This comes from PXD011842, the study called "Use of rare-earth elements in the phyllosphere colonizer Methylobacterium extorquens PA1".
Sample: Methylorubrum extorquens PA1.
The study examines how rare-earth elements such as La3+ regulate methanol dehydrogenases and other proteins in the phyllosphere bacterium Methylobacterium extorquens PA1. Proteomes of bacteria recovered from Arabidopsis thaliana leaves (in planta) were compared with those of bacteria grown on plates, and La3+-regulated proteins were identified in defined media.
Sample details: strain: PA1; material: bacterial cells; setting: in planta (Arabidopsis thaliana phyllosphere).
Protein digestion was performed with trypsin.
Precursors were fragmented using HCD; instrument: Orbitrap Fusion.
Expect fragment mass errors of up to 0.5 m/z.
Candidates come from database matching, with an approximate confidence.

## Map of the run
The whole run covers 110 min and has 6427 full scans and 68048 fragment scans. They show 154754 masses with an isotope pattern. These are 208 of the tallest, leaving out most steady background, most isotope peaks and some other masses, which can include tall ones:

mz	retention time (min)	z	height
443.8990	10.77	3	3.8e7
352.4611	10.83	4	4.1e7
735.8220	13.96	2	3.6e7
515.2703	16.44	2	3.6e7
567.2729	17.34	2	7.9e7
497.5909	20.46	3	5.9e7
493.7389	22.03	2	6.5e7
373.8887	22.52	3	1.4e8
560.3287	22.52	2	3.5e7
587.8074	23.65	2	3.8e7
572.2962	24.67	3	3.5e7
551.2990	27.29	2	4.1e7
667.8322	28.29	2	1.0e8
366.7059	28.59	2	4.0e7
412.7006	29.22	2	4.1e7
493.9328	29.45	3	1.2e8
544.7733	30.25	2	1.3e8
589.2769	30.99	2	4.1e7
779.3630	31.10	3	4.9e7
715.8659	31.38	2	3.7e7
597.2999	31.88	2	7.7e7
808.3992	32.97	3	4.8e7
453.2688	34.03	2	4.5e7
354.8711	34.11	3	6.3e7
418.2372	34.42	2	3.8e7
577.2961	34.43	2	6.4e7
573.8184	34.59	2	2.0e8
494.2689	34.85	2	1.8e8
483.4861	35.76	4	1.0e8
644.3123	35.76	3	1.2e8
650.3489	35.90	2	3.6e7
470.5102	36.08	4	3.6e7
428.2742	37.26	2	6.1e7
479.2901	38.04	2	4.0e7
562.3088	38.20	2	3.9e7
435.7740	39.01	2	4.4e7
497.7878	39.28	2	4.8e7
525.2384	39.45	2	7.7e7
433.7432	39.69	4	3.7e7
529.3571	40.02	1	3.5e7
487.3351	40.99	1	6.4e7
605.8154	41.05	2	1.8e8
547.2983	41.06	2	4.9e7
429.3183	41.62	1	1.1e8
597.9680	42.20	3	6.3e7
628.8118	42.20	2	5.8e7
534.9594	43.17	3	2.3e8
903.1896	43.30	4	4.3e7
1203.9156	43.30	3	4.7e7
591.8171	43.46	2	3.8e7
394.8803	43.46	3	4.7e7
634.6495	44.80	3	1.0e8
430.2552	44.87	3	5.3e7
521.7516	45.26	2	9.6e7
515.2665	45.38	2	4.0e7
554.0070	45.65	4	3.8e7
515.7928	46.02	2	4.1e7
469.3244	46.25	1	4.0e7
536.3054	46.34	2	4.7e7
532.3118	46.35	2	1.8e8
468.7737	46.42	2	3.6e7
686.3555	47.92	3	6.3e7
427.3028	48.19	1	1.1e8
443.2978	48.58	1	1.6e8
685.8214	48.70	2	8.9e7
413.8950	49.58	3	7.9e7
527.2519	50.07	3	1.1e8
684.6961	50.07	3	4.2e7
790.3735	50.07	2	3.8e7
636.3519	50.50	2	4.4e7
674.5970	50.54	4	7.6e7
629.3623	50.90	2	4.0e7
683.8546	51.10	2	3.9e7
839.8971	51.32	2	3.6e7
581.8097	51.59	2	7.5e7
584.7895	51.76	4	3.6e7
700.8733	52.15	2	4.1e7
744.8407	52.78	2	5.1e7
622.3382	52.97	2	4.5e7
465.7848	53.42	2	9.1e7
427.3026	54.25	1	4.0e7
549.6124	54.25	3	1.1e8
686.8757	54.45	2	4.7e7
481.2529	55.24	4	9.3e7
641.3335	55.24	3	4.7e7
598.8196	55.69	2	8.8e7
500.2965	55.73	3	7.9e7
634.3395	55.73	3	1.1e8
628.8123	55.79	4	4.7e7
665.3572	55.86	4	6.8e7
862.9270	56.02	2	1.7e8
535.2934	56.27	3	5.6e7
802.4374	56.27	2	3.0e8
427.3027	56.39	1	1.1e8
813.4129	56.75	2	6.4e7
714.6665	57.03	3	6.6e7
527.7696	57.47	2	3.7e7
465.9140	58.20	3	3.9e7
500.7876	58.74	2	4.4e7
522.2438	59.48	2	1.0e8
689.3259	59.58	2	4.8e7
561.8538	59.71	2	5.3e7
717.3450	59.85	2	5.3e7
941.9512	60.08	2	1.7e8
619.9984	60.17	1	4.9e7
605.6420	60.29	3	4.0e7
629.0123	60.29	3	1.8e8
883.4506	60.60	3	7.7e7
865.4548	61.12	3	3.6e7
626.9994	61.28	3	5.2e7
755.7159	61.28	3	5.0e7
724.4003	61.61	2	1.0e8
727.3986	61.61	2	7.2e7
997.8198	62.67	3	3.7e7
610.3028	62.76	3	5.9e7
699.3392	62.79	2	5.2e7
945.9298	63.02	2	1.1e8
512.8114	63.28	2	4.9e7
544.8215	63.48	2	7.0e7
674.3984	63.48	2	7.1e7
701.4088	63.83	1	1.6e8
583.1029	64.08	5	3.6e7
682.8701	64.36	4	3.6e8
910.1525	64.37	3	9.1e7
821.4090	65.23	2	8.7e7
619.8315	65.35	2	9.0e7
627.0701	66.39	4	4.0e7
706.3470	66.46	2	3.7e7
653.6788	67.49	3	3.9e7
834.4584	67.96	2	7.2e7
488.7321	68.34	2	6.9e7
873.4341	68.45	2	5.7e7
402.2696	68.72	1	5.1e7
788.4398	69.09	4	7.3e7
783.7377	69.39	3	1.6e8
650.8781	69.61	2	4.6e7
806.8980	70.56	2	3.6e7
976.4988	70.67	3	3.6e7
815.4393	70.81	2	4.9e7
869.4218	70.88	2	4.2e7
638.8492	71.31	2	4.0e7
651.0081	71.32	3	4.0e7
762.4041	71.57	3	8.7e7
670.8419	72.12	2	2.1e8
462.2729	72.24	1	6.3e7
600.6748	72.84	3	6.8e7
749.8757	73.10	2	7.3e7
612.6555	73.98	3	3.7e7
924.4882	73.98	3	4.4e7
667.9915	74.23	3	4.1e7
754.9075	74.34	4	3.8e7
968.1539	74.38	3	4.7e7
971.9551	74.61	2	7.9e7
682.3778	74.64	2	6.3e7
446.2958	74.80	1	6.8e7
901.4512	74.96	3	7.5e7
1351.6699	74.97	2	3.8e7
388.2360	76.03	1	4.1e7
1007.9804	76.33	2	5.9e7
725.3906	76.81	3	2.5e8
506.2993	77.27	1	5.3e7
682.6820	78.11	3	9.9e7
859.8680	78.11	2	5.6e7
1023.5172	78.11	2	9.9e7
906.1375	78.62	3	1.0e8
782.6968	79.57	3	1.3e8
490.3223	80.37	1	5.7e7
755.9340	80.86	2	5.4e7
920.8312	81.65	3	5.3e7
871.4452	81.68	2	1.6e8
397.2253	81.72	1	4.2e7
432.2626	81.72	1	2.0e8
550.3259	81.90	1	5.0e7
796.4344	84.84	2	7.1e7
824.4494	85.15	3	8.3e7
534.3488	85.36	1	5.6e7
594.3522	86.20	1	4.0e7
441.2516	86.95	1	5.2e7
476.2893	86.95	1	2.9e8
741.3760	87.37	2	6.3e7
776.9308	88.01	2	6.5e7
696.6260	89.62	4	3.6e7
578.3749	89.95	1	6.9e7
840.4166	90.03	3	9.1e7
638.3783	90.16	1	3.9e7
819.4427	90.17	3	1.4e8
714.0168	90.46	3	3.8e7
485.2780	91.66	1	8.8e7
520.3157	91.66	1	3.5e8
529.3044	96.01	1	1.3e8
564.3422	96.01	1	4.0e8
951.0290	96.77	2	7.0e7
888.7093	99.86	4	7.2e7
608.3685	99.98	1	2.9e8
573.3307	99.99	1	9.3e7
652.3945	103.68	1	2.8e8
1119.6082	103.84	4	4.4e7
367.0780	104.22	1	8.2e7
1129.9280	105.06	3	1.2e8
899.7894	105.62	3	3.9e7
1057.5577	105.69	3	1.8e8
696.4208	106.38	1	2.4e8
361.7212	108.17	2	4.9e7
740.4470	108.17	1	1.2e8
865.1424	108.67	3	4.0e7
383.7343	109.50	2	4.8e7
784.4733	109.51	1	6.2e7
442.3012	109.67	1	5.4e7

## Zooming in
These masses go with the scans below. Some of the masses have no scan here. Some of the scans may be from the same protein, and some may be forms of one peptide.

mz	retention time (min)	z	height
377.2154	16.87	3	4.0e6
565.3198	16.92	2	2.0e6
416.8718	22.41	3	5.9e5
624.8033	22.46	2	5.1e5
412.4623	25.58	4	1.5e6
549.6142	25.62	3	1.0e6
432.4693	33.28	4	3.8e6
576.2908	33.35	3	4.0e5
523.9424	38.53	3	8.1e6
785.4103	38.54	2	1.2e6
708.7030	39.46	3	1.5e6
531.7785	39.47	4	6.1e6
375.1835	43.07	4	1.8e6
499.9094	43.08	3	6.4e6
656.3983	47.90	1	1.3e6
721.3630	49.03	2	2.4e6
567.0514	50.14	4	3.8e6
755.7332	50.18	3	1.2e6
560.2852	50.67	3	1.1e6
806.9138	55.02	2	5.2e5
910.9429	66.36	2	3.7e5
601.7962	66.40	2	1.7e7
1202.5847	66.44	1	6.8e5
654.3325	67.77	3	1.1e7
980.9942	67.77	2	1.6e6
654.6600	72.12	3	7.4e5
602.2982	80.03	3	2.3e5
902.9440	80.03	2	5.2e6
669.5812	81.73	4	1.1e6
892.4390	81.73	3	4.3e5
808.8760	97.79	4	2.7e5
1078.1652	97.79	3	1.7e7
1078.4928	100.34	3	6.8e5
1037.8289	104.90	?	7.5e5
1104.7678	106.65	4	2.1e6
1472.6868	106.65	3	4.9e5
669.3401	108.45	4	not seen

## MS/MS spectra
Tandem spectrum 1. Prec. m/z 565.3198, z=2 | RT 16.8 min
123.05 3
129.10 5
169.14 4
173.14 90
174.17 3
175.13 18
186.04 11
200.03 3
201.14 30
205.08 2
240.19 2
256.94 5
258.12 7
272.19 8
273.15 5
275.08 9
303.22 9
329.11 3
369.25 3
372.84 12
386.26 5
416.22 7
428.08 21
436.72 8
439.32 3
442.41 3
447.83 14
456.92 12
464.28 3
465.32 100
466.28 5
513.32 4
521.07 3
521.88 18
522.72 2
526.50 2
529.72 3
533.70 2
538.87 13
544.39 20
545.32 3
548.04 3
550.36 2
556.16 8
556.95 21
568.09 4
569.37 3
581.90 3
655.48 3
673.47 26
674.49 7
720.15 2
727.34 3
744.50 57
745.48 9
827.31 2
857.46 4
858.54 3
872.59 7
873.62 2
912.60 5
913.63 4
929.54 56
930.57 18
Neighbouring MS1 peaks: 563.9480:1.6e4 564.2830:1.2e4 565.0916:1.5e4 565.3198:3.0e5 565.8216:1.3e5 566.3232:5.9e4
Hits:
1. SLGQAEQLKR, firm
Labelled peaks:
- 175.13: y1
- 303.22: y2
- 416.22: y3
- 544.39: y4
- 673.47: y5
- 744.50: y6
- 372.84: y6++
- 872.59: y7
- 436.72: y7++
- 929.54: y8
- 465.32: y8++
- 521.88: y9++
- 201.14: b2
- 258.12: b3
- 386.26: b4
- 655.48: y5-H2O
- 727.34: y6-NH3
- 912.60: y8-NH3
- 240.19: b3-H2O
- 369.25: b4-NH3
- 439.32: b5-H2O
- 569.37: b6-NH3
- 173.14: a2
- 545.32: y4 iso1
- 674.49: y5 iso1
- 745.48: y6 iso1
- 873.62: y7 iso1
- 930.57: y8 iso1

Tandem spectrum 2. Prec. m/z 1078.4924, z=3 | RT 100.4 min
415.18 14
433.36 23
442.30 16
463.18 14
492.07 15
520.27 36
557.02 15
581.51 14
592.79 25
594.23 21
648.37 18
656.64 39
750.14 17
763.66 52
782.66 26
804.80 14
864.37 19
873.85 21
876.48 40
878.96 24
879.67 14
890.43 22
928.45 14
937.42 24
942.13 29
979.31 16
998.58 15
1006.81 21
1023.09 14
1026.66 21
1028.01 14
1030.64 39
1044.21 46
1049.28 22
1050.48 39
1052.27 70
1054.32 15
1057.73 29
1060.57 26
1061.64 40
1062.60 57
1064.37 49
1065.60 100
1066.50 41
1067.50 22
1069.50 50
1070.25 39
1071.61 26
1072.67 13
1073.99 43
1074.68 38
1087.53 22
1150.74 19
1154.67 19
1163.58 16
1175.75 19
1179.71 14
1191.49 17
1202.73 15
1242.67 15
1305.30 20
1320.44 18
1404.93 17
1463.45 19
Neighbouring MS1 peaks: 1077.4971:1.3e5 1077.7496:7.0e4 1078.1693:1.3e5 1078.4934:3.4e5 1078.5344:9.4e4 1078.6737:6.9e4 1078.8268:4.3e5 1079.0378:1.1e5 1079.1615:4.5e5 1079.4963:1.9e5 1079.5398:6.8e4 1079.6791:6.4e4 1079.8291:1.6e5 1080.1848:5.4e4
Hits:
1. ELHSVTDEAN[Deamidated]DVSTTSLLEEWIDQSEER, tentative
Labelled peaks:
- 433.36: y3
- 520.27: y4
- 648.37: y5
- 763.66: y6
- 876.48: y7
- 1062.60: y8
- 1191.49: y9
- 1320.44: y10
- 782.66: b7
- 492.07: b9++
- 656.64: b12++
- 1179.71: b21++

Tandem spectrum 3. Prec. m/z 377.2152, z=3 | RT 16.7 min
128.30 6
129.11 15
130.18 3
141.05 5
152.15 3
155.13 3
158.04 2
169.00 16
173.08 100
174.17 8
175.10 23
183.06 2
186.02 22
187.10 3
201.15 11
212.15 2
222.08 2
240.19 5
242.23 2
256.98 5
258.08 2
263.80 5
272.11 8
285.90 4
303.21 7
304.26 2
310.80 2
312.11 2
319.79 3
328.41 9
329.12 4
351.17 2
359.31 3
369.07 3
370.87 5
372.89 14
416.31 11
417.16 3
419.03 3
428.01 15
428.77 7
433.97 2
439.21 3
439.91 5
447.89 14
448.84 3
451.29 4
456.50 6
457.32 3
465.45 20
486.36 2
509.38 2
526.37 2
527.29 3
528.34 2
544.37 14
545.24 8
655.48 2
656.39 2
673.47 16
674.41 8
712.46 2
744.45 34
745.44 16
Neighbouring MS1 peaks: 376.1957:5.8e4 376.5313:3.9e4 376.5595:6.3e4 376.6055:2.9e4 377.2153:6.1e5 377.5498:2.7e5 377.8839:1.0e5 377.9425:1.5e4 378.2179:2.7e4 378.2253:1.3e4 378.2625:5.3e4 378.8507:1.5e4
The same neutral mass as scan 1, at another charge and at about the same time. Shared peaks include that scan's y1, y2, y3, y4, y5, y6, y6++ and y8++.
Hits:
1. SLGQAEQLKR, firm
Labelled peaks:
- 175.10: y1
- 303.21: y2
- 416.31: y3
- 544.37: y4
- 673.47: y5
- 744.45: y6
- 372.89: y6++
- 465.45: y8++
- 201.15: b2
- 526.37: y4-H2O
- 328.41: y5-H2O++
- 240.19: b3-H2O
- 439.21: b5-H2O
- 173.08: a2
- 417.16: y3 iso1
- 674.41: y5 iso1
- 745.44: y6 iso1

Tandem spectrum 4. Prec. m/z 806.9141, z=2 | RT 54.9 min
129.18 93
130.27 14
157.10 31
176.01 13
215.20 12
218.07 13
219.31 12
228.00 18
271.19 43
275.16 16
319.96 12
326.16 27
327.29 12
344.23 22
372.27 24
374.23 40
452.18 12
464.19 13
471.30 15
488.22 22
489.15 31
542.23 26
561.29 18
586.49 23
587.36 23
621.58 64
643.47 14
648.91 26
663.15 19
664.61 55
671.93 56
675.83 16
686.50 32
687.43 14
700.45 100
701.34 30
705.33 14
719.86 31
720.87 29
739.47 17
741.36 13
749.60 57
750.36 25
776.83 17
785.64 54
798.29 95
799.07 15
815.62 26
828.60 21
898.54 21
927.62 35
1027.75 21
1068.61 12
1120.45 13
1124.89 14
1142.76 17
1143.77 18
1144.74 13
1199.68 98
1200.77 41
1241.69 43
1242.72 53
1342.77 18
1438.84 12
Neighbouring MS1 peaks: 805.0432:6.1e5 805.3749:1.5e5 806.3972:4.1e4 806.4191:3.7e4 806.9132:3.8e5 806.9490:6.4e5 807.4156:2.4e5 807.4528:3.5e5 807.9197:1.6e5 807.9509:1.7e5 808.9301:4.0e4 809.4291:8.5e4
Hits:
1. [Carbamyl]-LNTPTDLDPNDVKK, good
Labelled peaks:
- 275.16: y2
- 374.23: y3
- 489.15: y4
- 700.45: y6
- 815.62: y7
- 1241.69: y11
- 621.58: y11++
- 1342.77: y12
- 671.93: y12++
- 157.10: b1
- 271.19: b2
- 372.27: b3
- 471.30: y4-H2O
- 452.18: b4-NH3
- 344.23: a3
- 542.23: a5
- 129.18: a1 or y1-H2O
- 701.34: y6 iso1

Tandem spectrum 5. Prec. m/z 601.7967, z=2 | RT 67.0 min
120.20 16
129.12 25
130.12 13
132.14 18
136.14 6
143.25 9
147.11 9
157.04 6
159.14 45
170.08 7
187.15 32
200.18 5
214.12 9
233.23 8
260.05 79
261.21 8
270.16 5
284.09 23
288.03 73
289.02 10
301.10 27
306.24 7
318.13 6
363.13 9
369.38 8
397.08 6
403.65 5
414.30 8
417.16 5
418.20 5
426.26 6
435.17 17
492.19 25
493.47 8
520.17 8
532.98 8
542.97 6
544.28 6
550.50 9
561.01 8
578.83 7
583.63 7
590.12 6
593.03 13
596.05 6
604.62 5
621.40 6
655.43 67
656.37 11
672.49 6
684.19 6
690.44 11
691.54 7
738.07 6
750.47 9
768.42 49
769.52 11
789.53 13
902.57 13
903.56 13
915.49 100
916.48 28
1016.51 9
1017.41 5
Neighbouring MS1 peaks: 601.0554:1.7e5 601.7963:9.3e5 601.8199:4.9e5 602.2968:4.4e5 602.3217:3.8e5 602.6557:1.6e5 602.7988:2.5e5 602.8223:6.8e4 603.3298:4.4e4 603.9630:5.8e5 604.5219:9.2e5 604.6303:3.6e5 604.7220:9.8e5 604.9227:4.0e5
Hits:
1. TWFLYESTR, firm
Labelled peaks:
- 363.13: y3
- 492.19: y4
- 655.43: y5
- 768.42: y6
- 915.49: y7
- 288.03: b2
- 435.17: b3
- 157.04: y1-H2O
- 270.16: b2-H2O
- 417.16: b3-H2O
- 260.05: a2
- 520.17: a4
- 593.03: p-H2O++
- 120.20: imm F
- 136.14: imm Y
- 159.14: imm W
- 656.37: y5 iso1
- 769.52: y6 iso1
- 916.48: y7 iso1

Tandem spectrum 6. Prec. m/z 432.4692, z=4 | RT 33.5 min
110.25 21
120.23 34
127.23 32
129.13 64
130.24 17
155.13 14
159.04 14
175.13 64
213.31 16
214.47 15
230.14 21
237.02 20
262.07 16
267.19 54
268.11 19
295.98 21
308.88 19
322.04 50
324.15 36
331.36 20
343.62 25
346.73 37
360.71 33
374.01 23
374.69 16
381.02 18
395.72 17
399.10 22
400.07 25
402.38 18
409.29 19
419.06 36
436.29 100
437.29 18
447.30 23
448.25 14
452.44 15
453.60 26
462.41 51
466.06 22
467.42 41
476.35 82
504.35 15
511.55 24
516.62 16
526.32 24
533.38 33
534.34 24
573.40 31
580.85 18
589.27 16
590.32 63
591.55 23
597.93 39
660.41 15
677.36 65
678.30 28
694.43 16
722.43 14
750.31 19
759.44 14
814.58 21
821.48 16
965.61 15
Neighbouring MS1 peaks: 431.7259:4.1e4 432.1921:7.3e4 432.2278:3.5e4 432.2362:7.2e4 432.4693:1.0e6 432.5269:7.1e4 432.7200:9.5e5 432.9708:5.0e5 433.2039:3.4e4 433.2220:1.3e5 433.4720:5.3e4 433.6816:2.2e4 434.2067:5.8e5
Hits:
1. TKNFHWHVSGPNFR, firm
Labelled peaks:
- 175.13: y1
- 322.04: y2
- 436.29: y3
- 533.38: y4
- 267.19: y4++
- 590.32: y5
- 677.36: y6
- 230.14: b2
- 476.35: b7++
- 597.93: b10++
- 759.44: y7-NH3
- 467.42: b7-H2O++
- 694.43: b12-H2O++
- 120.23: imm F
- 159.04: imm W
- 437.29: y3 iso1
- 678.30: y6 iso1

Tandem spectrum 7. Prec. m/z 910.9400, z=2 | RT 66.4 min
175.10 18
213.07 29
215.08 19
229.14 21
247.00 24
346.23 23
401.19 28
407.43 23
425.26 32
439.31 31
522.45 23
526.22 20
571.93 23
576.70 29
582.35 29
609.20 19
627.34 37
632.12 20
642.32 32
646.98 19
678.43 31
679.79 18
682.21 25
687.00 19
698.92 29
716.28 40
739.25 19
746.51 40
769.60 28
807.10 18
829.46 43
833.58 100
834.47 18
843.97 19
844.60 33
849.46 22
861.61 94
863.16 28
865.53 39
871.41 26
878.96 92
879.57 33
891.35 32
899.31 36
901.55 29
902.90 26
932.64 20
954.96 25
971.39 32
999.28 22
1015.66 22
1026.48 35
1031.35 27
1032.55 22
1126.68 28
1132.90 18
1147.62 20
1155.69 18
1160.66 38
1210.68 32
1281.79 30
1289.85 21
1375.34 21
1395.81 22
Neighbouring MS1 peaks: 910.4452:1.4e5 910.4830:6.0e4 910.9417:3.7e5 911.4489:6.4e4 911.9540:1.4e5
Hits:
1. VPDNNADYVSPLEM[Oxidation]LK, firm
Labelled peaks:
- 407.43: y3
- 746.51: y6
- 833.58: y7
- 932.64: y8
- 1210.68: y10
- 1281.79: y11
- 1395.81: y12
- 861.61: y15++
- 522.45: b5-H2O
- 871.41: b8-H2O
- 1155.69: b11-NH3
- 834.47: y7 iso1

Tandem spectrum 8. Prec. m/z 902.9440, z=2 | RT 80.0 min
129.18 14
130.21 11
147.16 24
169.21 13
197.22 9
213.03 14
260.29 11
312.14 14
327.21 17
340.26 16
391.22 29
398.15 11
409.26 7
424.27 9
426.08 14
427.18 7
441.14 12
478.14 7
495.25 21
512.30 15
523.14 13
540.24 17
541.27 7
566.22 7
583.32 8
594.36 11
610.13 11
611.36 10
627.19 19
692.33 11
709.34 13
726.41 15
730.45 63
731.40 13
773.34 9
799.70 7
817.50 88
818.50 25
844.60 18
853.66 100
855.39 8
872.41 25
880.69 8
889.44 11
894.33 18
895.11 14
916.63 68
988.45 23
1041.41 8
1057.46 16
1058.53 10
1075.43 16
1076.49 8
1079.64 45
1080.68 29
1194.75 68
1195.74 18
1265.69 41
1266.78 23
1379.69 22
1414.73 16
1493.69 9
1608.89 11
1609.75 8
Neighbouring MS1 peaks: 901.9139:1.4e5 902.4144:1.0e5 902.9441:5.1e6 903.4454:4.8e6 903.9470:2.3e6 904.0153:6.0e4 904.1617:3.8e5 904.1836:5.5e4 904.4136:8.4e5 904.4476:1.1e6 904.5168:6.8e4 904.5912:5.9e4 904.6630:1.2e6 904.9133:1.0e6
Compared with scan 7, the neutral mass is about 15.99 Da lighter. Moved by the same mass: that scan's y3 to 391.22, y6 to 730.45, y7 to 817.50, y8 to 916.63, y10 to 1194.75.
Hits:
1. VPDNNADYVSPLEMLK, firm
Labelled peaks:
- 147.16: y1
- 260.29: y2
- 391.22: y3
- 730.45: y6
- 817.50: y7
- 916.63: y8
- 1079.64: y9
- 1194.75: y10
- 1265.69: y11
- 1379.69: y12
- 1493.69: y13
- 1608.89: y14
- 853.66: y15++
- 197.22: b2
- 312.14: b3
- 540.24: b5
- 611.36: b6
- 726.41: b7
- 889.44: b8
- 988.45: b9
- 1075.43: b10
- 1414.73: b13
- 129.18: y1-H2O
- 844.60: y15-H2O++
- 409.26: b4-NH3
- 523.14: b5-NH3
- 594.36: b6-NH3
- 709.34: b7-NH3
- 872.41: b8-NH3
- 1057.46: b10-H2O
- 169.21: a2
- 398.15: a4
- 512.30: a5
- 583.32: a6
- 541.27: b5 iso1
- 731.40: y6 iso1
- 818.50: y7 iso1
- 1058.53: b10-H2O iso1
- 1076.49: b10 iso1
- 1080.68: y9 iso1
- 1195.74: y10 iso1
- 1266.78: y11 iso1
- 1609.75: y14 iso1

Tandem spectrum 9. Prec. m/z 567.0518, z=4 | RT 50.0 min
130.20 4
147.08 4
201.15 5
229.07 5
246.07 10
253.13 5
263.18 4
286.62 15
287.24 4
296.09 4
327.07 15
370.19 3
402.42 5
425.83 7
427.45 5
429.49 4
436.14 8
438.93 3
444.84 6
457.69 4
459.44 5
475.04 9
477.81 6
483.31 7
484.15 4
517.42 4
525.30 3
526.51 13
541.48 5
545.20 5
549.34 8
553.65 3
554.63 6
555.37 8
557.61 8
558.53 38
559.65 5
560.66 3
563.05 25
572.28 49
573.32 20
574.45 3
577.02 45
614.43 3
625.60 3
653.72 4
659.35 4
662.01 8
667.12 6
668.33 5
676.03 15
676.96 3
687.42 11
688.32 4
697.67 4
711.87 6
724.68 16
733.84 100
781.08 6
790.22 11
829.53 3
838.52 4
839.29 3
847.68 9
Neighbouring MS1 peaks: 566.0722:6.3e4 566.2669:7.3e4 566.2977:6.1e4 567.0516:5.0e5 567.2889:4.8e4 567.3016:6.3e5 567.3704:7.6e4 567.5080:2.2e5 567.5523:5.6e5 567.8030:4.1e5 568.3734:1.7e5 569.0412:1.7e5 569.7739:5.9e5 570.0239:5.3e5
Hits:
1. LRVPSDRLNTPTDLDPNDVK, firm
Labelled peaks:
- 147.08: y1
- 246.07: y2
- 475.04: y4
- 572.28: y5
- 286.62: y5++
- 687.42: y6
- 557.61: y10++
- 526.51: b9++
- 577.02: b10++
- 676.03: b12++
- 733.84: b13++
- 790.22: b14++
- 847.68: b15++
- 555.37: y5-NH3
- 253.13: b2-NH3
- 573.32: y5 iso1
- 688.32: y6 iso1

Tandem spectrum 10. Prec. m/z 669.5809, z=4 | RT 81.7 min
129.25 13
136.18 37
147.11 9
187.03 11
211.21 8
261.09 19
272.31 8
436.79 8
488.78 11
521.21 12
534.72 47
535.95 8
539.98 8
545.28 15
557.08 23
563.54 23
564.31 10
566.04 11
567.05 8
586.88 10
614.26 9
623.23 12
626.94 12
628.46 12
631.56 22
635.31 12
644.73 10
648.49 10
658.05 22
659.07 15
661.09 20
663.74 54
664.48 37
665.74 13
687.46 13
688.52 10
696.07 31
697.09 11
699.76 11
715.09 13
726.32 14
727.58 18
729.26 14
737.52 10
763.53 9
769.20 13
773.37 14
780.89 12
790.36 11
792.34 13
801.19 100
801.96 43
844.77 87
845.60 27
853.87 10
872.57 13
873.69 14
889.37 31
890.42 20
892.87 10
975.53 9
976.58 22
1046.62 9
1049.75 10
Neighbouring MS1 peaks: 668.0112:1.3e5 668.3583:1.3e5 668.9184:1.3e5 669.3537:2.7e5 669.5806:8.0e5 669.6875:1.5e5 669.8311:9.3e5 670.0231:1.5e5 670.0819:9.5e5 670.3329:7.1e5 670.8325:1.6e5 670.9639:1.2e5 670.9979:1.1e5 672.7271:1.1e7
Hits:
1. VPDNNADYVSPLEMLKELRDDNK, firm
Labelled peaks:
- 147.11: y1
- 261.09: y2
- 696.07: y11++
- 801.19: y13++
- 534.72: y13+++
- 844.77: y14++
- 563.54: y14+++
- 975.53: y16++
- 726.32: b7
- 586.88: b11++
- 773.37: b14++
- 889.37: y7 or b8
- 136.18: imm Y

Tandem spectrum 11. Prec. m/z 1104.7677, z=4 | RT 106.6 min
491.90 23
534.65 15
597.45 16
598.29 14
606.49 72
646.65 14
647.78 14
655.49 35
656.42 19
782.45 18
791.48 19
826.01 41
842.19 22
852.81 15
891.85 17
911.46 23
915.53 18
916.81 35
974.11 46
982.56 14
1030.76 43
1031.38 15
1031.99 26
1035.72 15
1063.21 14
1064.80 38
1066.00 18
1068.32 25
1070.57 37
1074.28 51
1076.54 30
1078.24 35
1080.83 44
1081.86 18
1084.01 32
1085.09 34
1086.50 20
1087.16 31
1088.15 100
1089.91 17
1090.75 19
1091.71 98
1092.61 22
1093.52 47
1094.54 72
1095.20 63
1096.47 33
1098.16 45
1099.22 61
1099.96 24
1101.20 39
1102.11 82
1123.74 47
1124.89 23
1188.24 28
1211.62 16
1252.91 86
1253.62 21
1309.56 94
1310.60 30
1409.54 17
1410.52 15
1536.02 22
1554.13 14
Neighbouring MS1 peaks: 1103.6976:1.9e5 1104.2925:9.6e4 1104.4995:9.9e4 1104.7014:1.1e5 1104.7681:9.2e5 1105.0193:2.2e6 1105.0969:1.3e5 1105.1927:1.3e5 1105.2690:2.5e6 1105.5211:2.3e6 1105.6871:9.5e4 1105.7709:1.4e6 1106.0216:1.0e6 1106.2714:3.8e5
Hits:
1. ELHSVTDEANDVSTTSLLEEWIDQSEERTWFLYESTR, firm
Labelled peaks:
- 655.49: y5
- 915.53: y7
- 1123.74: y17++
- 1188.24: y18++
- 1252.91: y19++
- 1309.56: y20++
- 1409.54: y22++
- 1554.13: y25++
- 782.45: b7
- 911.46: b8
- 982.56: b9
- 491.90: b9++
- 1096.47: b10
- 1211.62: b11
- 606.49: b11++
- 1086.50: b20++
- 656.42: y5 iso1

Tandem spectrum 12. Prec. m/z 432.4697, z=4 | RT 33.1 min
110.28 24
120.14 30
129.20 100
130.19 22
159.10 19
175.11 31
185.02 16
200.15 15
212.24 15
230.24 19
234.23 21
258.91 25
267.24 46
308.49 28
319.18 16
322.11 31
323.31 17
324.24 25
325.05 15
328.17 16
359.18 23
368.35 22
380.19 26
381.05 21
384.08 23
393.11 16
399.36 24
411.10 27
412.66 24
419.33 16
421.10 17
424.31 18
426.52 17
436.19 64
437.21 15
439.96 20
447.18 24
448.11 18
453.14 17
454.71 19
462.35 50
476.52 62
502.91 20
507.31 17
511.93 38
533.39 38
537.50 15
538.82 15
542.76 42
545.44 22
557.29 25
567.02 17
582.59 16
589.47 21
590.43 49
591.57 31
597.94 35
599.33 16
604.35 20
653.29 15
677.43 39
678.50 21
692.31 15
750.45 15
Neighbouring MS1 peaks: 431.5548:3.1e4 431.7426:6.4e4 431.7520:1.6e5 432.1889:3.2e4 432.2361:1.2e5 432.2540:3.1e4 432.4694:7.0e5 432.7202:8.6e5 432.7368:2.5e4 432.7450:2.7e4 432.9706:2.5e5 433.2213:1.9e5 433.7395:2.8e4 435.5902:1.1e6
The same precursor as scan 6 and at about the same time. The peaks in common include that scan's b10++, y1, y2, y3, y4, y4++, y5 and y6.
Hits:
1. TKNFHWHVSGPNFR, firm
Labelled peaks:
- 175.11: y1
- 322.11: y2
- 436.19: y3
- 533.39: y4
- 267.24: y4++
- 590.43: y5
- 677.43: y6
- 692.31: y11++
- 462.35: y11+++
- 542.76: y13+++
- 230.24: b2
- 476.52: b7++
- 597.94: b10++
- 212.24: b2-H2O
- 110.28: imm H
- 120.14: imm F
- 159.10: imm W
- 437.21: y3 iso1
- 678.50: y6 iso1

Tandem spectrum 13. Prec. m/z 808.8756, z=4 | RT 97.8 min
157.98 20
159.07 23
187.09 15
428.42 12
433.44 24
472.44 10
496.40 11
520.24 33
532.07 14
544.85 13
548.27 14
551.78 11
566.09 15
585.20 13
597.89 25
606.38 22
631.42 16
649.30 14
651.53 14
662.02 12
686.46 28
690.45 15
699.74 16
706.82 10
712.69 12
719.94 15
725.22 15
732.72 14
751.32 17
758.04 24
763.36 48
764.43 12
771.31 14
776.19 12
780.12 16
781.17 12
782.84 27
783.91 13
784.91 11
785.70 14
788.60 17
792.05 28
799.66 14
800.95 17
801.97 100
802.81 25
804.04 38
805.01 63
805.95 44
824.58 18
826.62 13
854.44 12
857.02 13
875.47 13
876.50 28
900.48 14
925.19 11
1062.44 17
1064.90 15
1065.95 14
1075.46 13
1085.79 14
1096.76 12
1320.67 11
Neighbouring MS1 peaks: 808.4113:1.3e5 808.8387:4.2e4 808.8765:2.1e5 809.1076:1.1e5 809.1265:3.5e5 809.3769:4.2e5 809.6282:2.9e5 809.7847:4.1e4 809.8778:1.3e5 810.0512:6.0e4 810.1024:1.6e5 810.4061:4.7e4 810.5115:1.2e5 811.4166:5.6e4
Hits:
1. ELHSVTDEANDVSTTSLLEEWIDQSEER, good
Labelled peaks:
- 433.44: y3
- 520.24: y4
- 763.36: y6
- 876.50: y7
- 1062.44: y8
- 532.07: y8++
- 1320.67: y10
- 606.38: b11++
- 900.48: b17++
- 548.27: b5-H2O
- 649.30: b6-H2O
- 159.07: imm W

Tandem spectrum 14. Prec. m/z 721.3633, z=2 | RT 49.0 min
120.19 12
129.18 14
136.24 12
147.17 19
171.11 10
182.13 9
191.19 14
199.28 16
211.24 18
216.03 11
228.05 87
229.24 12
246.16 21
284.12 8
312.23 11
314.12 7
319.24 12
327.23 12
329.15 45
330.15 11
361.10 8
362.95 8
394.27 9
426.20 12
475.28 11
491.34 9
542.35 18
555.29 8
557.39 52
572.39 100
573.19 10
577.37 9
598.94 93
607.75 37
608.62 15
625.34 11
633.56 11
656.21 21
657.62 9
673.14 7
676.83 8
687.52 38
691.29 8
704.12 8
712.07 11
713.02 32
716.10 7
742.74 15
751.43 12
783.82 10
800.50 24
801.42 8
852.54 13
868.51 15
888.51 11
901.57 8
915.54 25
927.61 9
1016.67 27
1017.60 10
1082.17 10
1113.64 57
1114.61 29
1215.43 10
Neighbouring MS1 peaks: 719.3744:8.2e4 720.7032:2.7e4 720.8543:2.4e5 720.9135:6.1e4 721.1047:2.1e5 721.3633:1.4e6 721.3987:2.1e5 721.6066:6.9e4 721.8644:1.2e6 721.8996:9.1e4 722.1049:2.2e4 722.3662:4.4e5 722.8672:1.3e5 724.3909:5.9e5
Relative to scan 9, the neutral mass is about 823.47 Da lighter. Recurring here: that scan's y1, y2, y4, y5, y6 and y10++.
Hits:
1. LNTPTDLDPNDVK, firm
Labelled peaks:
- 147.17: y1
- 246.16: y2
- 361.10: y3
- 475.28: y4
- 572.39: y5
- 687.52: y6
- 800.50: y7
- 915.54: y8
- 1016.67: y9
- 1113.64: y10
- 557.39: y10++
- 607.75: y11++
- 228.05: b2
- 329.15: b3
- 426.20: b4
- 129.18: y1-H2O
- 555.29: y5-NH3
- 211.24: b2-NH3
- 312.23: b3-NH3
- 625.34: b6-NH3
- 852.54: b8-H2O
- 573.19: y5 iso1
- 801.42: y7 iso1
- 1017.60: y9 iso1
- 1114.61: y10 iso1

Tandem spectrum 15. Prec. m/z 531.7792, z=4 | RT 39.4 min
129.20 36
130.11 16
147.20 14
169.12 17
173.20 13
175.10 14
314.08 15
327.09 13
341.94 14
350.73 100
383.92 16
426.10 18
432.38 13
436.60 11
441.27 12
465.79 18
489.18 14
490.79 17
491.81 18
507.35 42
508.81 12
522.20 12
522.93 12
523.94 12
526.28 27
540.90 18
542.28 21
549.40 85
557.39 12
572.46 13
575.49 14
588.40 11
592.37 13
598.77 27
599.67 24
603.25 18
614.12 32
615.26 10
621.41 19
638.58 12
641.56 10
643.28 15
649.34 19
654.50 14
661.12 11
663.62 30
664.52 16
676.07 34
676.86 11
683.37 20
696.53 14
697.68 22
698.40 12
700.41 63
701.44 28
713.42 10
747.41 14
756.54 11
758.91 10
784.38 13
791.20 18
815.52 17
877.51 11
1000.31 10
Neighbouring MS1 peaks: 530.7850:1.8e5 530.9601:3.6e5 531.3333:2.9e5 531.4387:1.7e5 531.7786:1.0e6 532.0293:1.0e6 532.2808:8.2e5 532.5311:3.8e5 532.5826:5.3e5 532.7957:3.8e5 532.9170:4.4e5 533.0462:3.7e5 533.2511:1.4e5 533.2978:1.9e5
Compared with scan 4, the neutral mass is about 511.27 Da heavier. Shared peaks include that scan's y4, y6, y7 and y11++.
Hits:
1. VPSDRLNTPTDLDPNDVKK, firm
Labelled peaks:
- 147.20: y1
- 489.18: y4
- 603.25: y5
- 700.41: y6
- 350.73: y6++
- 815.52: y7
- 522.20: y9++
- 621.41: y11++
- 676.07: y18+++
- 490.79: b9++
- 598.77: b11++
- 129.20: y1-H2O
- 683.37: y6-NH3
- 169.12: a2
- 701.44: y6 iso1

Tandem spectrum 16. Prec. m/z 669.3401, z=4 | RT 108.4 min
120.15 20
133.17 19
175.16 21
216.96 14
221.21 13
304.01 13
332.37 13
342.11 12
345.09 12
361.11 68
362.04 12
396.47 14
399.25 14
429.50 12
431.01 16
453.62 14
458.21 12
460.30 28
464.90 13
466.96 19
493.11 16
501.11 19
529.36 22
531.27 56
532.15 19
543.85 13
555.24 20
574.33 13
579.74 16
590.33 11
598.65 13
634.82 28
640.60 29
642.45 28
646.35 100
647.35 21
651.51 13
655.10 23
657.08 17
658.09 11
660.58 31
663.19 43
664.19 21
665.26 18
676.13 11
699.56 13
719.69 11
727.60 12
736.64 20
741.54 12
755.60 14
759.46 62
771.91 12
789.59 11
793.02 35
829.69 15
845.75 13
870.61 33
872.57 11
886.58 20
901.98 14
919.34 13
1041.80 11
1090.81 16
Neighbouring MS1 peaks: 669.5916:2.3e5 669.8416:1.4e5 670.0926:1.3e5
Hits:
1. DYHLLLDEQSEQIFAIIDAVGER, firm
Labelled peaks:
- 175.16: y1
- 304.01: y2
- 361.11: y3
- 460.30: y4
- 531.27: y5
- 646.35: y6
- 759.46: y7
- 872.57: y8
- 1090.81: y10
- 529.36: b4
- 642.45: b5
- 755.60: b6
- 870.61: b7
- 736.64: b12++
- 793.02: b13++
- 901.98: b15++
- 120.15: imm F
- 362.04: y3 iso1
- 532.15: y5 iso1
- 647.35: y6 iso1

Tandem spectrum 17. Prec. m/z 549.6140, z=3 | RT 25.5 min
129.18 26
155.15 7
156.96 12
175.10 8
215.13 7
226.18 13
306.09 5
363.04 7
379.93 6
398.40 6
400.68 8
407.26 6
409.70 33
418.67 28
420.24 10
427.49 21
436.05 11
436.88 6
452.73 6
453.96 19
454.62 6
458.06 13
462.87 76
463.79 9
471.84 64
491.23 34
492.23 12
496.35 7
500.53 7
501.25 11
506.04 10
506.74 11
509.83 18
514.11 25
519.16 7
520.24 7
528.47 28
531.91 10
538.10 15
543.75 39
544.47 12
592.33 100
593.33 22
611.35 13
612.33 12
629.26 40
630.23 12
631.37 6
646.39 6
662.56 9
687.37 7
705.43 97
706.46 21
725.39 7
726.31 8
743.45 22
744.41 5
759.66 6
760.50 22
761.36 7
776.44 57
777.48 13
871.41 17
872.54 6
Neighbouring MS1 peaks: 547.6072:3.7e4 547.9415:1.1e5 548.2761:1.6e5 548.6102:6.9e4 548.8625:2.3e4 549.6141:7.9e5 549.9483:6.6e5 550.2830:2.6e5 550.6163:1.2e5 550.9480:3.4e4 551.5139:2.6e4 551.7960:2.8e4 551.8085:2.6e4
Hits:
1. ELRDDNKALTANMR, firm
Labelled peaks:
- 175.10: y1
- 306.09: y2
- 420.24: y3
- 491.23: y4
- 592.33: y5
- 705.43: y6
- 776.44: y7
- 452.73: y8++
- 509.83: y9++
- 759.66: y13++
- 506.74: y13+++
- 629.26: b5
- 743.45: b6
- 871.41: b7
- 471.84: b8++
- 528.47: b9++
- 687.37: y6-H2O
- 496.35: b4-H2O
- 611.35: b5-H2O
- 725.39: b6-H2O
- 726.31: b6-NH3
- 662.56: b12-H2O++
- 215.13: a2
- 543.75: p-H2O+++
- 492.23: y4 iso1
- 593.33: y5 iso1
- 630.23: b5 iso1
- 706.46: y6 iso1
- 744.41: b6 iso1
- 777.48: y7 iso1
- 872.54: b7 iso1

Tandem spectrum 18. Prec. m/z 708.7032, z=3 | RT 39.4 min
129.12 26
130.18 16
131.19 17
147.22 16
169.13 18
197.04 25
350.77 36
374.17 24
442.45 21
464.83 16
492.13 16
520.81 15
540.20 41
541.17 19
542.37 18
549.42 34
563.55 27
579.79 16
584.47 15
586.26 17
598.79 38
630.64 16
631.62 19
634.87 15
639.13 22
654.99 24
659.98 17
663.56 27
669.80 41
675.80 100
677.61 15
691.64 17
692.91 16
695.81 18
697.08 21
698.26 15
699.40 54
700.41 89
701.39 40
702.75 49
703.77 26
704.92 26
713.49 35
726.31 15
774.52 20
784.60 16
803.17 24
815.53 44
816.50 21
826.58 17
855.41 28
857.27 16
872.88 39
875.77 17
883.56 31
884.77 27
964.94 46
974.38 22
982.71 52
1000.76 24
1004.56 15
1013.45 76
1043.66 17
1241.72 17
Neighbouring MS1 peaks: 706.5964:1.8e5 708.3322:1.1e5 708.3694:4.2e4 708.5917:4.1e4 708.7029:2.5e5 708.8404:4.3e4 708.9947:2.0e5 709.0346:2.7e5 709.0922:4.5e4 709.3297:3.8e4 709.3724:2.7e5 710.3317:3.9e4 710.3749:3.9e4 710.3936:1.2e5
The same neutral mass as scan 15, at another charge and at about the same time. Recurring here: that scan's b11++, y1, y6, y6++, y7 and y18+++.
Hits:
1. VPSDRLNTPTDLDPNDVKK, firm
Labelled peaks:
- 147.22: y1
- 374.17: y3
- 700.41: y6
- 350.77: y6++
- 815.53: y7
- 464.83: y8++
- 1043.66: y9
- 1241.72: y11
- 964.94: y17++
- 1013.45: y18++
- 675.80: y18+++
- 197.04: b2
- 883.56: b8
- 598.79: b11++
- 129.12: y1-H2O
- 169.13: a2
- 442.45: b8++ or y12-H2O+++
- 702.75: p-H2O+++
- 701.39: y6 iso1
- 816.50: y7 iso1

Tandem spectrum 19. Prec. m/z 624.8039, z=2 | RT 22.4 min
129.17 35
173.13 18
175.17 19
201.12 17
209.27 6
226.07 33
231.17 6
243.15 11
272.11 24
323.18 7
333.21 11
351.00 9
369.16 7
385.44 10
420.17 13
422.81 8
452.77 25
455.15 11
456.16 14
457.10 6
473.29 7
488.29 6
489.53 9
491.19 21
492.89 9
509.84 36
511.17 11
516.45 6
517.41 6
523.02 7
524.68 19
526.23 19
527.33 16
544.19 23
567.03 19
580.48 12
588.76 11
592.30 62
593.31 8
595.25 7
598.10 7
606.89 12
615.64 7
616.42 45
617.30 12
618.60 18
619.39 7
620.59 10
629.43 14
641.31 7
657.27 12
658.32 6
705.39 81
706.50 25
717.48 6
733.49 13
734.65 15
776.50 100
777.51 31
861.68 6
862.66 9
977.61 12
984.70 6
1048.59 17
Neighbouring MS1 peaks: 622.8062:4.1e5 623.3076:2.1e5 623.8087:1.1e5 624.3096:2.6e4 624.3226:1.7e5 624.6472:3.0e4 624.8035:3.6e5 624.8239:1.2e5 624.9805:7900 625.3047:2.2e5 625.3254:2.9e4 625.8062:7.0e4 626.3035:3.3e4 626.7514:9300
Compared with scan 17, this peptide measures about 398.23 Da lighter. The peaks in common include that scan's y1, y3, y4, y5, y6, y7, y8++ and y9++. Shifted by that mass: that scan's b5 to 231.17 (b2 here).
Hits:
1. DDNKALTANMR, firm
Labelled peaks:
- 175.17: y1
- 420.17: y3
- 491.19: y4
- 592.30: y5
- 705.39: y6
- 776.50: y7
- 452.77: y8++
- 509.84: y9++
- 231.17: b2
- 544.19: b5
- 657.27: b6
- 455.15: b4-H2O
- 456.16: b4-NH3
- 526.23: b5-H2O
- 457.10: b4-NH3 iso1
- 593.31: y5 iso1
- 658.32: b6 iso1
- 706.50: y6 iso1
- 777.51: y7 iso1

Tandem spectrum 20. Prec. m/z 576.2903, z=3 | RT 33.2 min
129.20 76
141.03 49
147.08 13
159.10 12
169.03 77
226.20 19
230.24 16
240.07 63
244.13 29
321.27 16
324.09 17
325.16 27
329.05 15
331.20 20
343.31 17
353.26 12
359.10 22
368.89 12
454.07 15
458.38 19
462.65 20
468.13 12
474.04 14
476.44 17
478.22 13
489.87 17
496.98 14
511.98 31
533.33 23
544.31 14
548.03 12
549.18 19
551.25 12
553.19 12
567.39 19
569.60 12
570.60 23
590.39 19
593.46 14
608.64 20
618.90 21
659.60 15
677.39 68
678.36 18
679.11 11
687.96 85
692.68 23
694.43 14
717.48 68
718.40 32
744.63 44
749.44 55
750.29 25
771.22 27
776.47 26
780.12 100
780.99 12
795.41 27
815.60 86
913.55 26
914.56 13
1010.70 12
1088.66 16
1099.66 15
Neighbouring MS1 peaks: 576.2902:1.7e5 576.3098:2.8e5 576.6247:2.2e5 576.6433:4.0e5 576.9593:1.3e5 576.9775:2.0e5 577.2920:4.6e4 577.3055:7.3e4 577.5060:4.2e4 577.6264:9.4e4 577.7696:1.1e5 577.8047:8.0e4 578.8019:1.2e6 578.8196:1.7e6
The same neutral mass as scan 12, at another charge and at about the same time. Recurring here: scan 12's b2, b7++, y4, y5, y6 and y11++.
Hits:
1. TKNFHWHVSGPNFR, firm
Labelled peaks:
- 533.33: y4
- 590.39: y5
- 677.39: y6
- 776.47: y7
- 913.55: y8
- 1099.66: y9
- 618.90: y10++
- 692.68: y11++
- 749.44: y12++
- 230.24: b2
- 476.44: b7++
- 569.60: b9++
- 694.43: b12-H2O++
- 570.60: p-H2O+++
- 159.10: imm W
- 678.36: y6 iso1
- 914.56: y8 iso1

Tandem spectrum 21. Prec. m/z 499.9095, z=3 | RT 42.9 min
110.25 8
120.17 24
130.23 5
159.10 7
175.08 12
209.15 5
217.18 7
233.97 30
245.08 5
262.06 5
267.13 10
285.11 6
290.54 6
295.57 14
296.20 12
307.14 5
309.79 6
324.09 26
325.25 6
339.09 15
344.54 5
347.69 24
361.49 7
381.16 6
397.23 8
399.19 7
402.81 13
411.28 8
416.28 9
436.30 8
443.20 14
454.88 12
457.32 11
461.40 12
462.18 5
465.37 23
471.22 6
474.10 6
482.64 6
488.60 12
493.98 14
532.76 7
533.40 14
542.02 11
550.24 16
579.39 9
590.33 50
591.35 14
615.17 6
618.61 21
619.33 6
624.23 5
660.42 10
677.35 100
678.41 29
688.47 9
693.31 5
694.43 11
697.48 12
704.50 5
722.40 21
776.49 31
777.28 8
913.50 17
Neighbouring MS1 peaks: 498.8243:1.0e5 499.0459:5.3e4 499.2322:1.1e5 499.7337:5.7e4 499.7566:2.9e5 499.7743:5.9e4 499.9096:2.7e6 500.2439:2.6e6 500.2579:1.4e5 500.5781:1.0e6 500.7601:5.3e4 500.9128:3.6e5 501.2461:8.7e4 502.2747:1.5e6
Relative to scan 6, the neutral mass is about 229.14 Da lighter. Shared peaks include scan 6's y1, y3, y4, y5 and y6.
Hits:
1. NFHWHVSGPNFR, firm
Labelled peaks:
- 175.08: y1
- 436.30: y3
- 533.40: y4
- 590.33: y5
- 677.35: y6
- 339.09: y6++
- 776.49: y7
- 913.50: y8
- 457.32: y8++
- 550.24: y9++
- 262.06: b2
- 399.19: b3
- 722.40: b5
- 411.28: b6++
- 454.88: b7++
- 245.08: b2-NH3
- 381.16: b3-H2O
- 493.98: p-H2O+++
- 110.25: imm H
- 120.17: imm F
- 159.10: imm W
- 591.35: y5 iso1
- 678.41: y6 iso1

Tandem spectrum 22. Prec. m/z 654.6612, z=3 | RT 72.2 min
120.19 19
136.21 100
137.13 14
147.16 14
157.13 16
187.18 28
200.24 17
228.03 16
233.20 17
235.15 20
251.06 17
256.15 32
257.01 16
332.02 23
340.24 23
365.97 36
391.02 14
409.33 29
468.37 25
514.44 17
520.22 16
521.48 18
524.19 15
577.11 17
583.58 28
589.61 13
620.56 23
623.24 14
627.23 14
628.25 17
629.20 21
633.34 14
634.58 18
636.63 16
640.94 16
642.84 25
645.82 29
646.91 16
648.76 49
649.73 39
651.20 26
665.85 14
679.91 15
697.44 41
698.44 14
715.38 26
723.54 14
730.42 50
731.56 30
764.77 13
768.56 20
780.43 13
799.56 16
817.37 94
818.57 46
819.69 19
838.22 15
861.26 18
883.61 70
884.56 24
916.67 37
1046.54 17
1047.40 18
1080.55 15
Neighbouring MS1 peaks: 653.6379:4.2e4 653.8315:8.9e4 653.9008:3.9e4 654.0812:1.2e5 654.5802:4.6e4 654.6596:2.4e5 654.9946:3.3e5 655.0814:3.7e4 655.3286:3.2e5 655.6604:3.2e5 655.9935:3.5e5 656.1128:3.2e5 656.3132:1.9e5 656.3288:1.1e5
Relative to scan 8, this peptide measures about 157.09 Da heavier. Recurring here: that scan's y1, y6, y7 and y8. Moved by the same mass: that scan's b5 to 697.44 (b6 here), b6 to 768.56 (b7 here), b7 to 883.61 (b8 here), b8 to 1046.54 (b9 here).
Hits:
1. RVPDN[Deamidated]NADYVSPLEMLK, tentative
2. RVPDNN[Deamidated]ADYVSPLEMLK, speculative
Labelled peaks (best match):
- 147.16: y1
- 520.22: y4
- 730.42: y6
- 365.97: y6++
- 817.37: y7
- 409.33: y7++
- 916.67: y8
- 256.15: b2
- 468.37: b4
- 583.58: b5
- 697.44: b6
- 768.56: b7
- 883.61: b8
- 1046.54: b9
- 524.19: b9++
- 799.56: y7-H2O
- 633.34: y5 or y11++
- 648.76: p-H2O+++
- 136.21: imm Y
- 698.44: b6 iso1
- 731.56: y6 iso1
- 884.56: b8 iso1

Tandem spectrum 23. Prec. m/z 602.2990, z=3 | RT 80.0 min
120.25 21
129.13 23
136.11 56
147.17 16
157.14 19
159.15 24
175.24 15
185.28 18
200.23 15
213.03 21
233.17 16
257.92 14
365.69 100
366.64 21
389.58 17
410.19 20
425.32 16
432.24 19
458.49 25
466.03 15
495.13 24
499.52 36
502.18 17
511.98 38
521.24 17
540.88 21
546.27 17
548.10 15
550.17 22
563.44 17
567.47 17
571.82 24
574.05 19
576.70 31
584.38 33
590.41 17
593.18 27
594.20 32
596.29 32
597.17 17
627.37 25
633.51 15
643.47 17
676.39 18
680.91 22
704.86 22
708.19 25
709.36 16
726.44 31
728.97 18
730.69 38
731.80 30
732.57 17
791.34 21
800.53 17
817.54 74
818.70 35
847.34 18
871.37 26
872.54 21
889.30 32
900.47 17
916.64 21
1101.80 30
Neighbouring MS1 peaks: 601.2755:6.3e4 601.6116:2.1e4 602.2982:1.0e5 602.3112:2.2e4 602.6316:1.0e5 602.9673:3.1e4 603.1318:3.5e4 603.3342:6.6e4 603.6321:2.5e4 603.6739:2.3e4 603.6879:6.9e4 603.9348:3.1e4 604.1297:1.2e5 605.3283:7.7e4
Same neutral mass as scan 8, at another charge and at about the same time. Recurring here: scan 8's b7, b8, y1, y6, y7 and y8.
Hits:
1. VPDNNADYVSPLEMLK, good
Labelled peaks:
- 147.17: y1
- 730.69: y6
- 817.54: y7
- 916.64: y8
- 726.44: b7
- 889.30: b8
- 495.13: b9++
- 643.47: b12++
- 708.19: b13++
- 129.13: y1-H2O
- 800.53: y7-NH3
- 633.51: y5 or y11++
- 596.29: p-H2O+++
- 136.11: imm Y
- 818.70: y7 iso1

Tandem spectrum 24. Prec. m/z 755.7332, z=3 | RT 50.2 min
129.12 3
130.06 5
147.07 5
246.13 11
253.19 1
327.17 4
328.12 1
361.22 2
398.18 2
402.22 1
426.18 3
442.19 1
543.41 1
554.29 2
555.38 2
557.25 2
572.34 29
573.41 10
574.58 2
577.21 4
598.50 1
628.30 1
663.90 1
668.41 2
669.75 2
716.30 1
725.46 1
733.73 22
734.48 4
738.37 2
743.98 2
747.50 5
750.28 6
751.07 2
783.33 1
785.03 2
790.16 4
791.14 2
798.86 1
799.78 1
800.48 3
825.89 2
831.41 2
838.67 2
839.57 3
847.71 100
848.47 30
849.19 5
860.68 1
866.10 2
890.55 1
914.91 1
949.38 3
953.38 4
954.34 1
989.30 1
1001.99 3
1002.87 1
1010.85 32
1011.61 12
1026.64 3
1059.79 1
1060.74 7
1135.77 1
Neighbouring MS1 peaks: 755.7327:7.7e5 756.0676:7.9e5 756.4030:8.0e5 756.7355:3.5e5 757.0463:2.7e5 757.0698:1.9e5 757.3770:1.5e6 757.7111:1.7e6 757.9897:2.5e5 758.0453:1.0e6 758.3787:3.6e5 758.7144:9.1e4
Same neutral mass as scan 9, in a different charge state and at about the same time. Recurring here: that scan's b13++, b14++, b15++, y1, y2 and y5.
Hits:
1. LRVPSDRLNTPTDLDPNDVK, good
Labelled peaks:
- 147.07: y1
- 246.13: y2
- 361.22: y3
- 572.34: y5
- 800.48: y7
- 668.41: b6
- 733.73: b13++
- 790.16: b14++
- 847.71: b15++
- 1010.85: b18++
- 129.12: y1-H2O
- 130.06: y1-NH3
- 838.67: b15-H2O++
- 573.41: y5 iso1

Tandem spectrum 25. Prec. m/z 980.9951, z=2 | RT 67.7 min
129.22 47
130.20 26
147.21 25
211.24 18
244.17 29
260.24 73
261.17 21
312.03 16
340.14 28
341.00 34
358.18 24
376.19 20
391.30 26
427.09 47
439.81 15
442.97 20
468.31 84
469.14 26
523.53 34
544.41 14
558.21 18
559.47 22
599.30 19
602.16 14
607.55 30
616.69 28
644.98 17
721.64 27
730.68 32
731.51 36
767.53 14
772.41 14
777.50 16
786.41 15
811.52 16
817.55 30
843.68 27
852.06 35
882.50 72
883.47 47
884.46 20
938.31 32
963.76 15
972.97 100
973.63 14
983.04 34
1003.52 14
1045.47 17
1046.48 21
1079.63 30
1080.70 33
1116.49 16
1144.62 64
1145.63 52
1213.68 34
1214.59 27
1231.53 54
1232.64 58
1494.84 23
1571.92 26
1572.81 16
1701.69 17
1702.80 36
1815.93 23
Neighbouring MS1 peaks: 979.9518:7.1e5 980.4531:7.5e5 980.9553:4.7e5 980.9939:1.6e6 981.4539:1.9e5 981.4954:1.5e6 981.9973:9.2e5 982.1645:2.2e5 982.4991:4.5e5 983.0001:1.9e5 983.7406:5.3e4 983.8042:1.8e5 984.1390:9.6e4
Against scan 23, the neutral mass is about 156.10 Da heavier. Shared peaks include scan 23's y1 and y7. Shifted by that mass, divided by the ion's charge: scan 23's b7 to 882.50 (b8 here), b8 to 1045.47 (b9 here), b12++ to 721.64 (b13++ here).
Hits:
1. RVPDNNADYVSPLEMLK, firm
Labelled peaks:
- 147.21: y1
- 260.24: y2
- 391.30: y3
- 817.55: y7
- 1079.63: y9
- 468.31: b4
- 767.53: b7
- 882.50: b8
- 1045.47: b9
- 523.53: b9++
- 1144.62: b10
- 1231.53: b11
- 721.64: b13++
- 1213.68: b11-H2O
- 129.22: a1 or y1-H2O
- 972.97: p-NH3++
- 469.14: b4 iso1
- 883.47: b8 iso1
- 1145.63: b10 iso1

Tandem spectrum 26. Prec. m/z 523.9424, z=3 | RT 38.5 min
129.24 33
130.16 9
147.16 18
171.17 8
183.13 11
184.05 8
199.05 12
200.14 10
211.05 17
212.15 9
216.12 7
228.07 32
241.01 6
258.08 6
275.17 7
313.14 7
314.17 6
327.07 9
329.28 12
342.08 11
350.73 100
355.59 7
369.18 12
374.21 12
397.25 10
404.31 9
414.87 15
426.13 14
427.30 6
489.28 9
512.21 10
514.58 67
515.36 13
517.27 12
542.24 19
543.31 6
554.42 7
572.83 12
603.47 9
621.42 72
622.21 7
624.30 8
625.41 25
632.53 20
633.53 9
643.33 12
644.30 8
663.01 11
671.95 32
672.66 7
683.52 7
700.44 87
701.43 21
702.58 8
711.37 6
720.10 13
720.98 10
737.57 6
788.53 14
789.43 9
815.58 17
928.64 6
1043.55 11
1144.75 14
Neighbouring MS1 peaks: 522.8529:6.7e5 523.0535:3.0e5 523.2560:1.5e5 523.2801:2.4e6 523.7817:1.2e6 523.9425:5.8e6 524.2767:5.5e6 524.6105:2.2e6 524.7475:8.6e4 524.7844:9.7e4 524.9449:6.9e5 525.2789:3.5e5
Against scan 4, the neutral mass is about 43.01 Da lighter. The peaks in common include that scan's y2, y3, y4, y6, y7, y11++ and y12++. Shifted by that mass: that scan's b2 to 228.07, b3 to 329.28.
Hits:
1. LNTPTDLDPNDVKK, firm
Labelled peaks:
- 147.16: y1
- 275.17: y2
- 374.21: y3
- 489.28: y4
- 603.47: y5
- 700.44: y6
- 350.73: y6++
- 815.58: y7
- 928.64: y8
- 1043.55: y9
- 1144.75: y10
- 572.83: y10++
- 621.42: y11++
- 414.87: y11+++
- 671.95: y12++
- 228.07: b2
- 329.28: b3
- 426.13: b4
- 129.24: y1-H2O
- 258.08: y2-NH3
- 683.52: y6-NH3
- 663.01: y12-H2O++
- 720.10: y13-H2O++
- 211.05: b2-NH3
- 624.30: b6-H2O
- 625.41: b6-NH3
- 701.43: y6 iso1

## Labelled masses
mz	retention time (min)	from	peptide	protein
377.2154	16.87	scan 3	SLGQAEQLKR	DNA starvation/stationary phase protection protein (A0A1P8QMF8)
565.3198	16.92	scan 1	SLGQAEQLKR	DNA starvation/stationary phase protection protein (A0A1P8QMF8)
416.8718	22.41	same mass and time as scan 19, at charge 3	DDNKALTANMR	DNA starvation/stationary phase protection protein (A0A1P8QMF8)
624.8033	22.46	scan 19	DDNKALTANMR	DNA starvation/stationary phase protection protein (A0A1P8QMF8)
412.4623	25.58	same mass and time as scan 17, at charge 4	ELRDDNKALTANMR	DNA starvation/stationary phase protection protein (A0A1P8QMF8)
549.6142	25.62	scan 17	ELRDDNKALTANMR	DNA starvation/stationary phase protection protein (A0A1P8QMF8)
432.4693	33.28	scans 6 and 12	TKNFHWHVSGPNFR	DNA starvation/stationary phase protection protein (A0A1P8QMF8)
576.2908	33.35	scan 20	TKNFHWHVSGPNFR	DNA starvation/stationary phase protection protein (A0A1P8QMF8)
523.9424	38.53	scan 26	LNTPTDLDPNDVKK	DNA starvation/stationary phase protection protein (A0A1P8QMF8)
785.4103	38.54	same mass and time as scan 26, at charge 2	LNTPTDLDPNDVKK	DNA starvation/stationary phase protection protein (A0A1P8QMF8)
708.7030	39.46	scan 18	VPSDRLNTPTDLDPNDVKK	DNA starvation/stationary phase protection protein (A0A1P8QMF8)
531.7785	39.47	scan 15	VPSDRLNTPTDLDPNDVKK	DNA starvation/stationary phase protection protein (A0A1P8QMF8)
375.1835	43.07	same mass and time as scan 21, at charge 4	NFHWHVSGPNFR	DNA starvation/stationary phase protection protein (A0A1P8QMF8)
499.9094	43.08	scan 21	NFHWHVSGPNFR	DNA starvation/stationary phase protection protein (A0A1P8QMF8)
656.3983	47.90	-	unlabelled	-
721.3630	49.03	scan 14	LNTPTDLDPNDVK	DNA starvation/stationary phase protection protein (A0A1P8QMF8)
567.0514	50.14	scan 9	LRVPSDRLNTPTDLDPNDVK	DNA starvation/stationary phase protection protein (A0A1P8QMF8)
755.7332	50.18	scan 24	LRVPSDRLNTPTDLDPNDVK	DNA starvation/stationary phase protection protein (A0A1P8QMF8)
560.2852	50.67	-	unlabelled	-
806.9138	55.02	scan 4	[Carbamyl]-LNTPTDLDPNDVKK	DNA starvation/stationary phase protection protein (A0A1P8QMF8)
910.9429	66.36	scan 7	VPDNNADYVSPLEM[Oxidation]LK	DNA starvation/stationary phase protection protein (A0A1P8QMF8)
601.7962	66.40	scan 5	TWFLYESTR	DNA starvation/stationary phase protection protein (A0A1P8QMF8)
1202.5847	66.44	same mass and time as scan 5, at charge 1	TWFLYESTR	DNA starvation/stationary phase protection protein (A0A1P8QMF8)
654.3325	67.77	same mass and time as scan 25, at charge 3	RVPDNNADYVSPLEMLK	DNA starvation/stationary phase protection protein (A0A1P8QMF8)
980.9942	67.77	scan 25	RVPDNNADYVSPLEMLK	DNA starvation/stationary phase protection protein (A0A1P8QMF8)
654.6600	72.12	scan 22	RVPDN[Deamidated]NADYVSPLEMLK (site uncertain)	DNA starvation/stationary phase protection protein (A0A1P8QMF8)
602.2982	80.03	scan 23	VPDNNADYVSPLEMLK	DNA starvation/stationary phase protection protein (A0A1P8QMF8)
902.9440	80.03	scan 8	VPDNNADYVSPLEMLK	DNA starvation/stationary phase protection protein (A0A1P8QMF8)
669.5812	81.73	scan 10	VPDNNADYVSPLEMLKELRDDNK	DNA starvation/stationary phase protection protein (A0A1P8QMF8)
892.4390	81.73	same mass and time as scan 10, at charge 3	VPDNNADYVSPLEMLKELRDDNK	DNA starvation/stationary phase protection protein (A0A1P8QMF8)
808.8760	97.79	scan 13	ELHSVTDEANDVSTTSLLEEWIDQSEER	DNA starvation/stationary phase protection protein (A0A1P8QMF8)
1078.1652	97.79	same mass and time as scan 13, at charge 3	ELHSVTDEANDVSTTSLLEEWIDQSEER	DNA starvation/stationary phase protection protein (A0A1P8QMF8)
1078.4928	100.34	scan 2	ELHSVTDEAN[Deamidated]DVSTTSLLEEWIDQSEER (uncertain)	DNA starvation/stationary phase protection protein (A0A1P8QMF8), if the peptide is right
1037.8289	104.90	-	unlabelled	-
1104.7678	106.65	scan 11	ELHSVTDEANDVSTTSLLEEWIDQSEERTWFLYESTR	DNA starvation/stationary phase protection protein (A0A1P8QMF8)
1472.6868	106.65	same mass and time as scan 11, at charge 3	ELHSVTDEANDVSTTSLLEEWIDQSEERTWFLYESTR	DNA starvation/stationary phase protection protein (A0A1P8QMF8)
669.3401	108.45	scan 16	DYHLLLDEQSEQIFAIIDAVGER	DNA starvation/stationary phase protection protein (A0A1P8QMF8)

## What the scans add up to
- Scans 1, 3, 4, 5, 6, 7, 8, 9, 10, 11, 12, 13, 14, 15, 16, 17, 18, 19, 20, 21, 22, 23, 24, 25 and 26: 16 peptides of DNA starvation/stationary phase protection protein (KEC54_27210, A0A1P8QMF8, Methylorubrum extorquens). These scans cover residues 6-26, 45-81 and 92-168 of its 175 residues. Scan 2 may belong here too.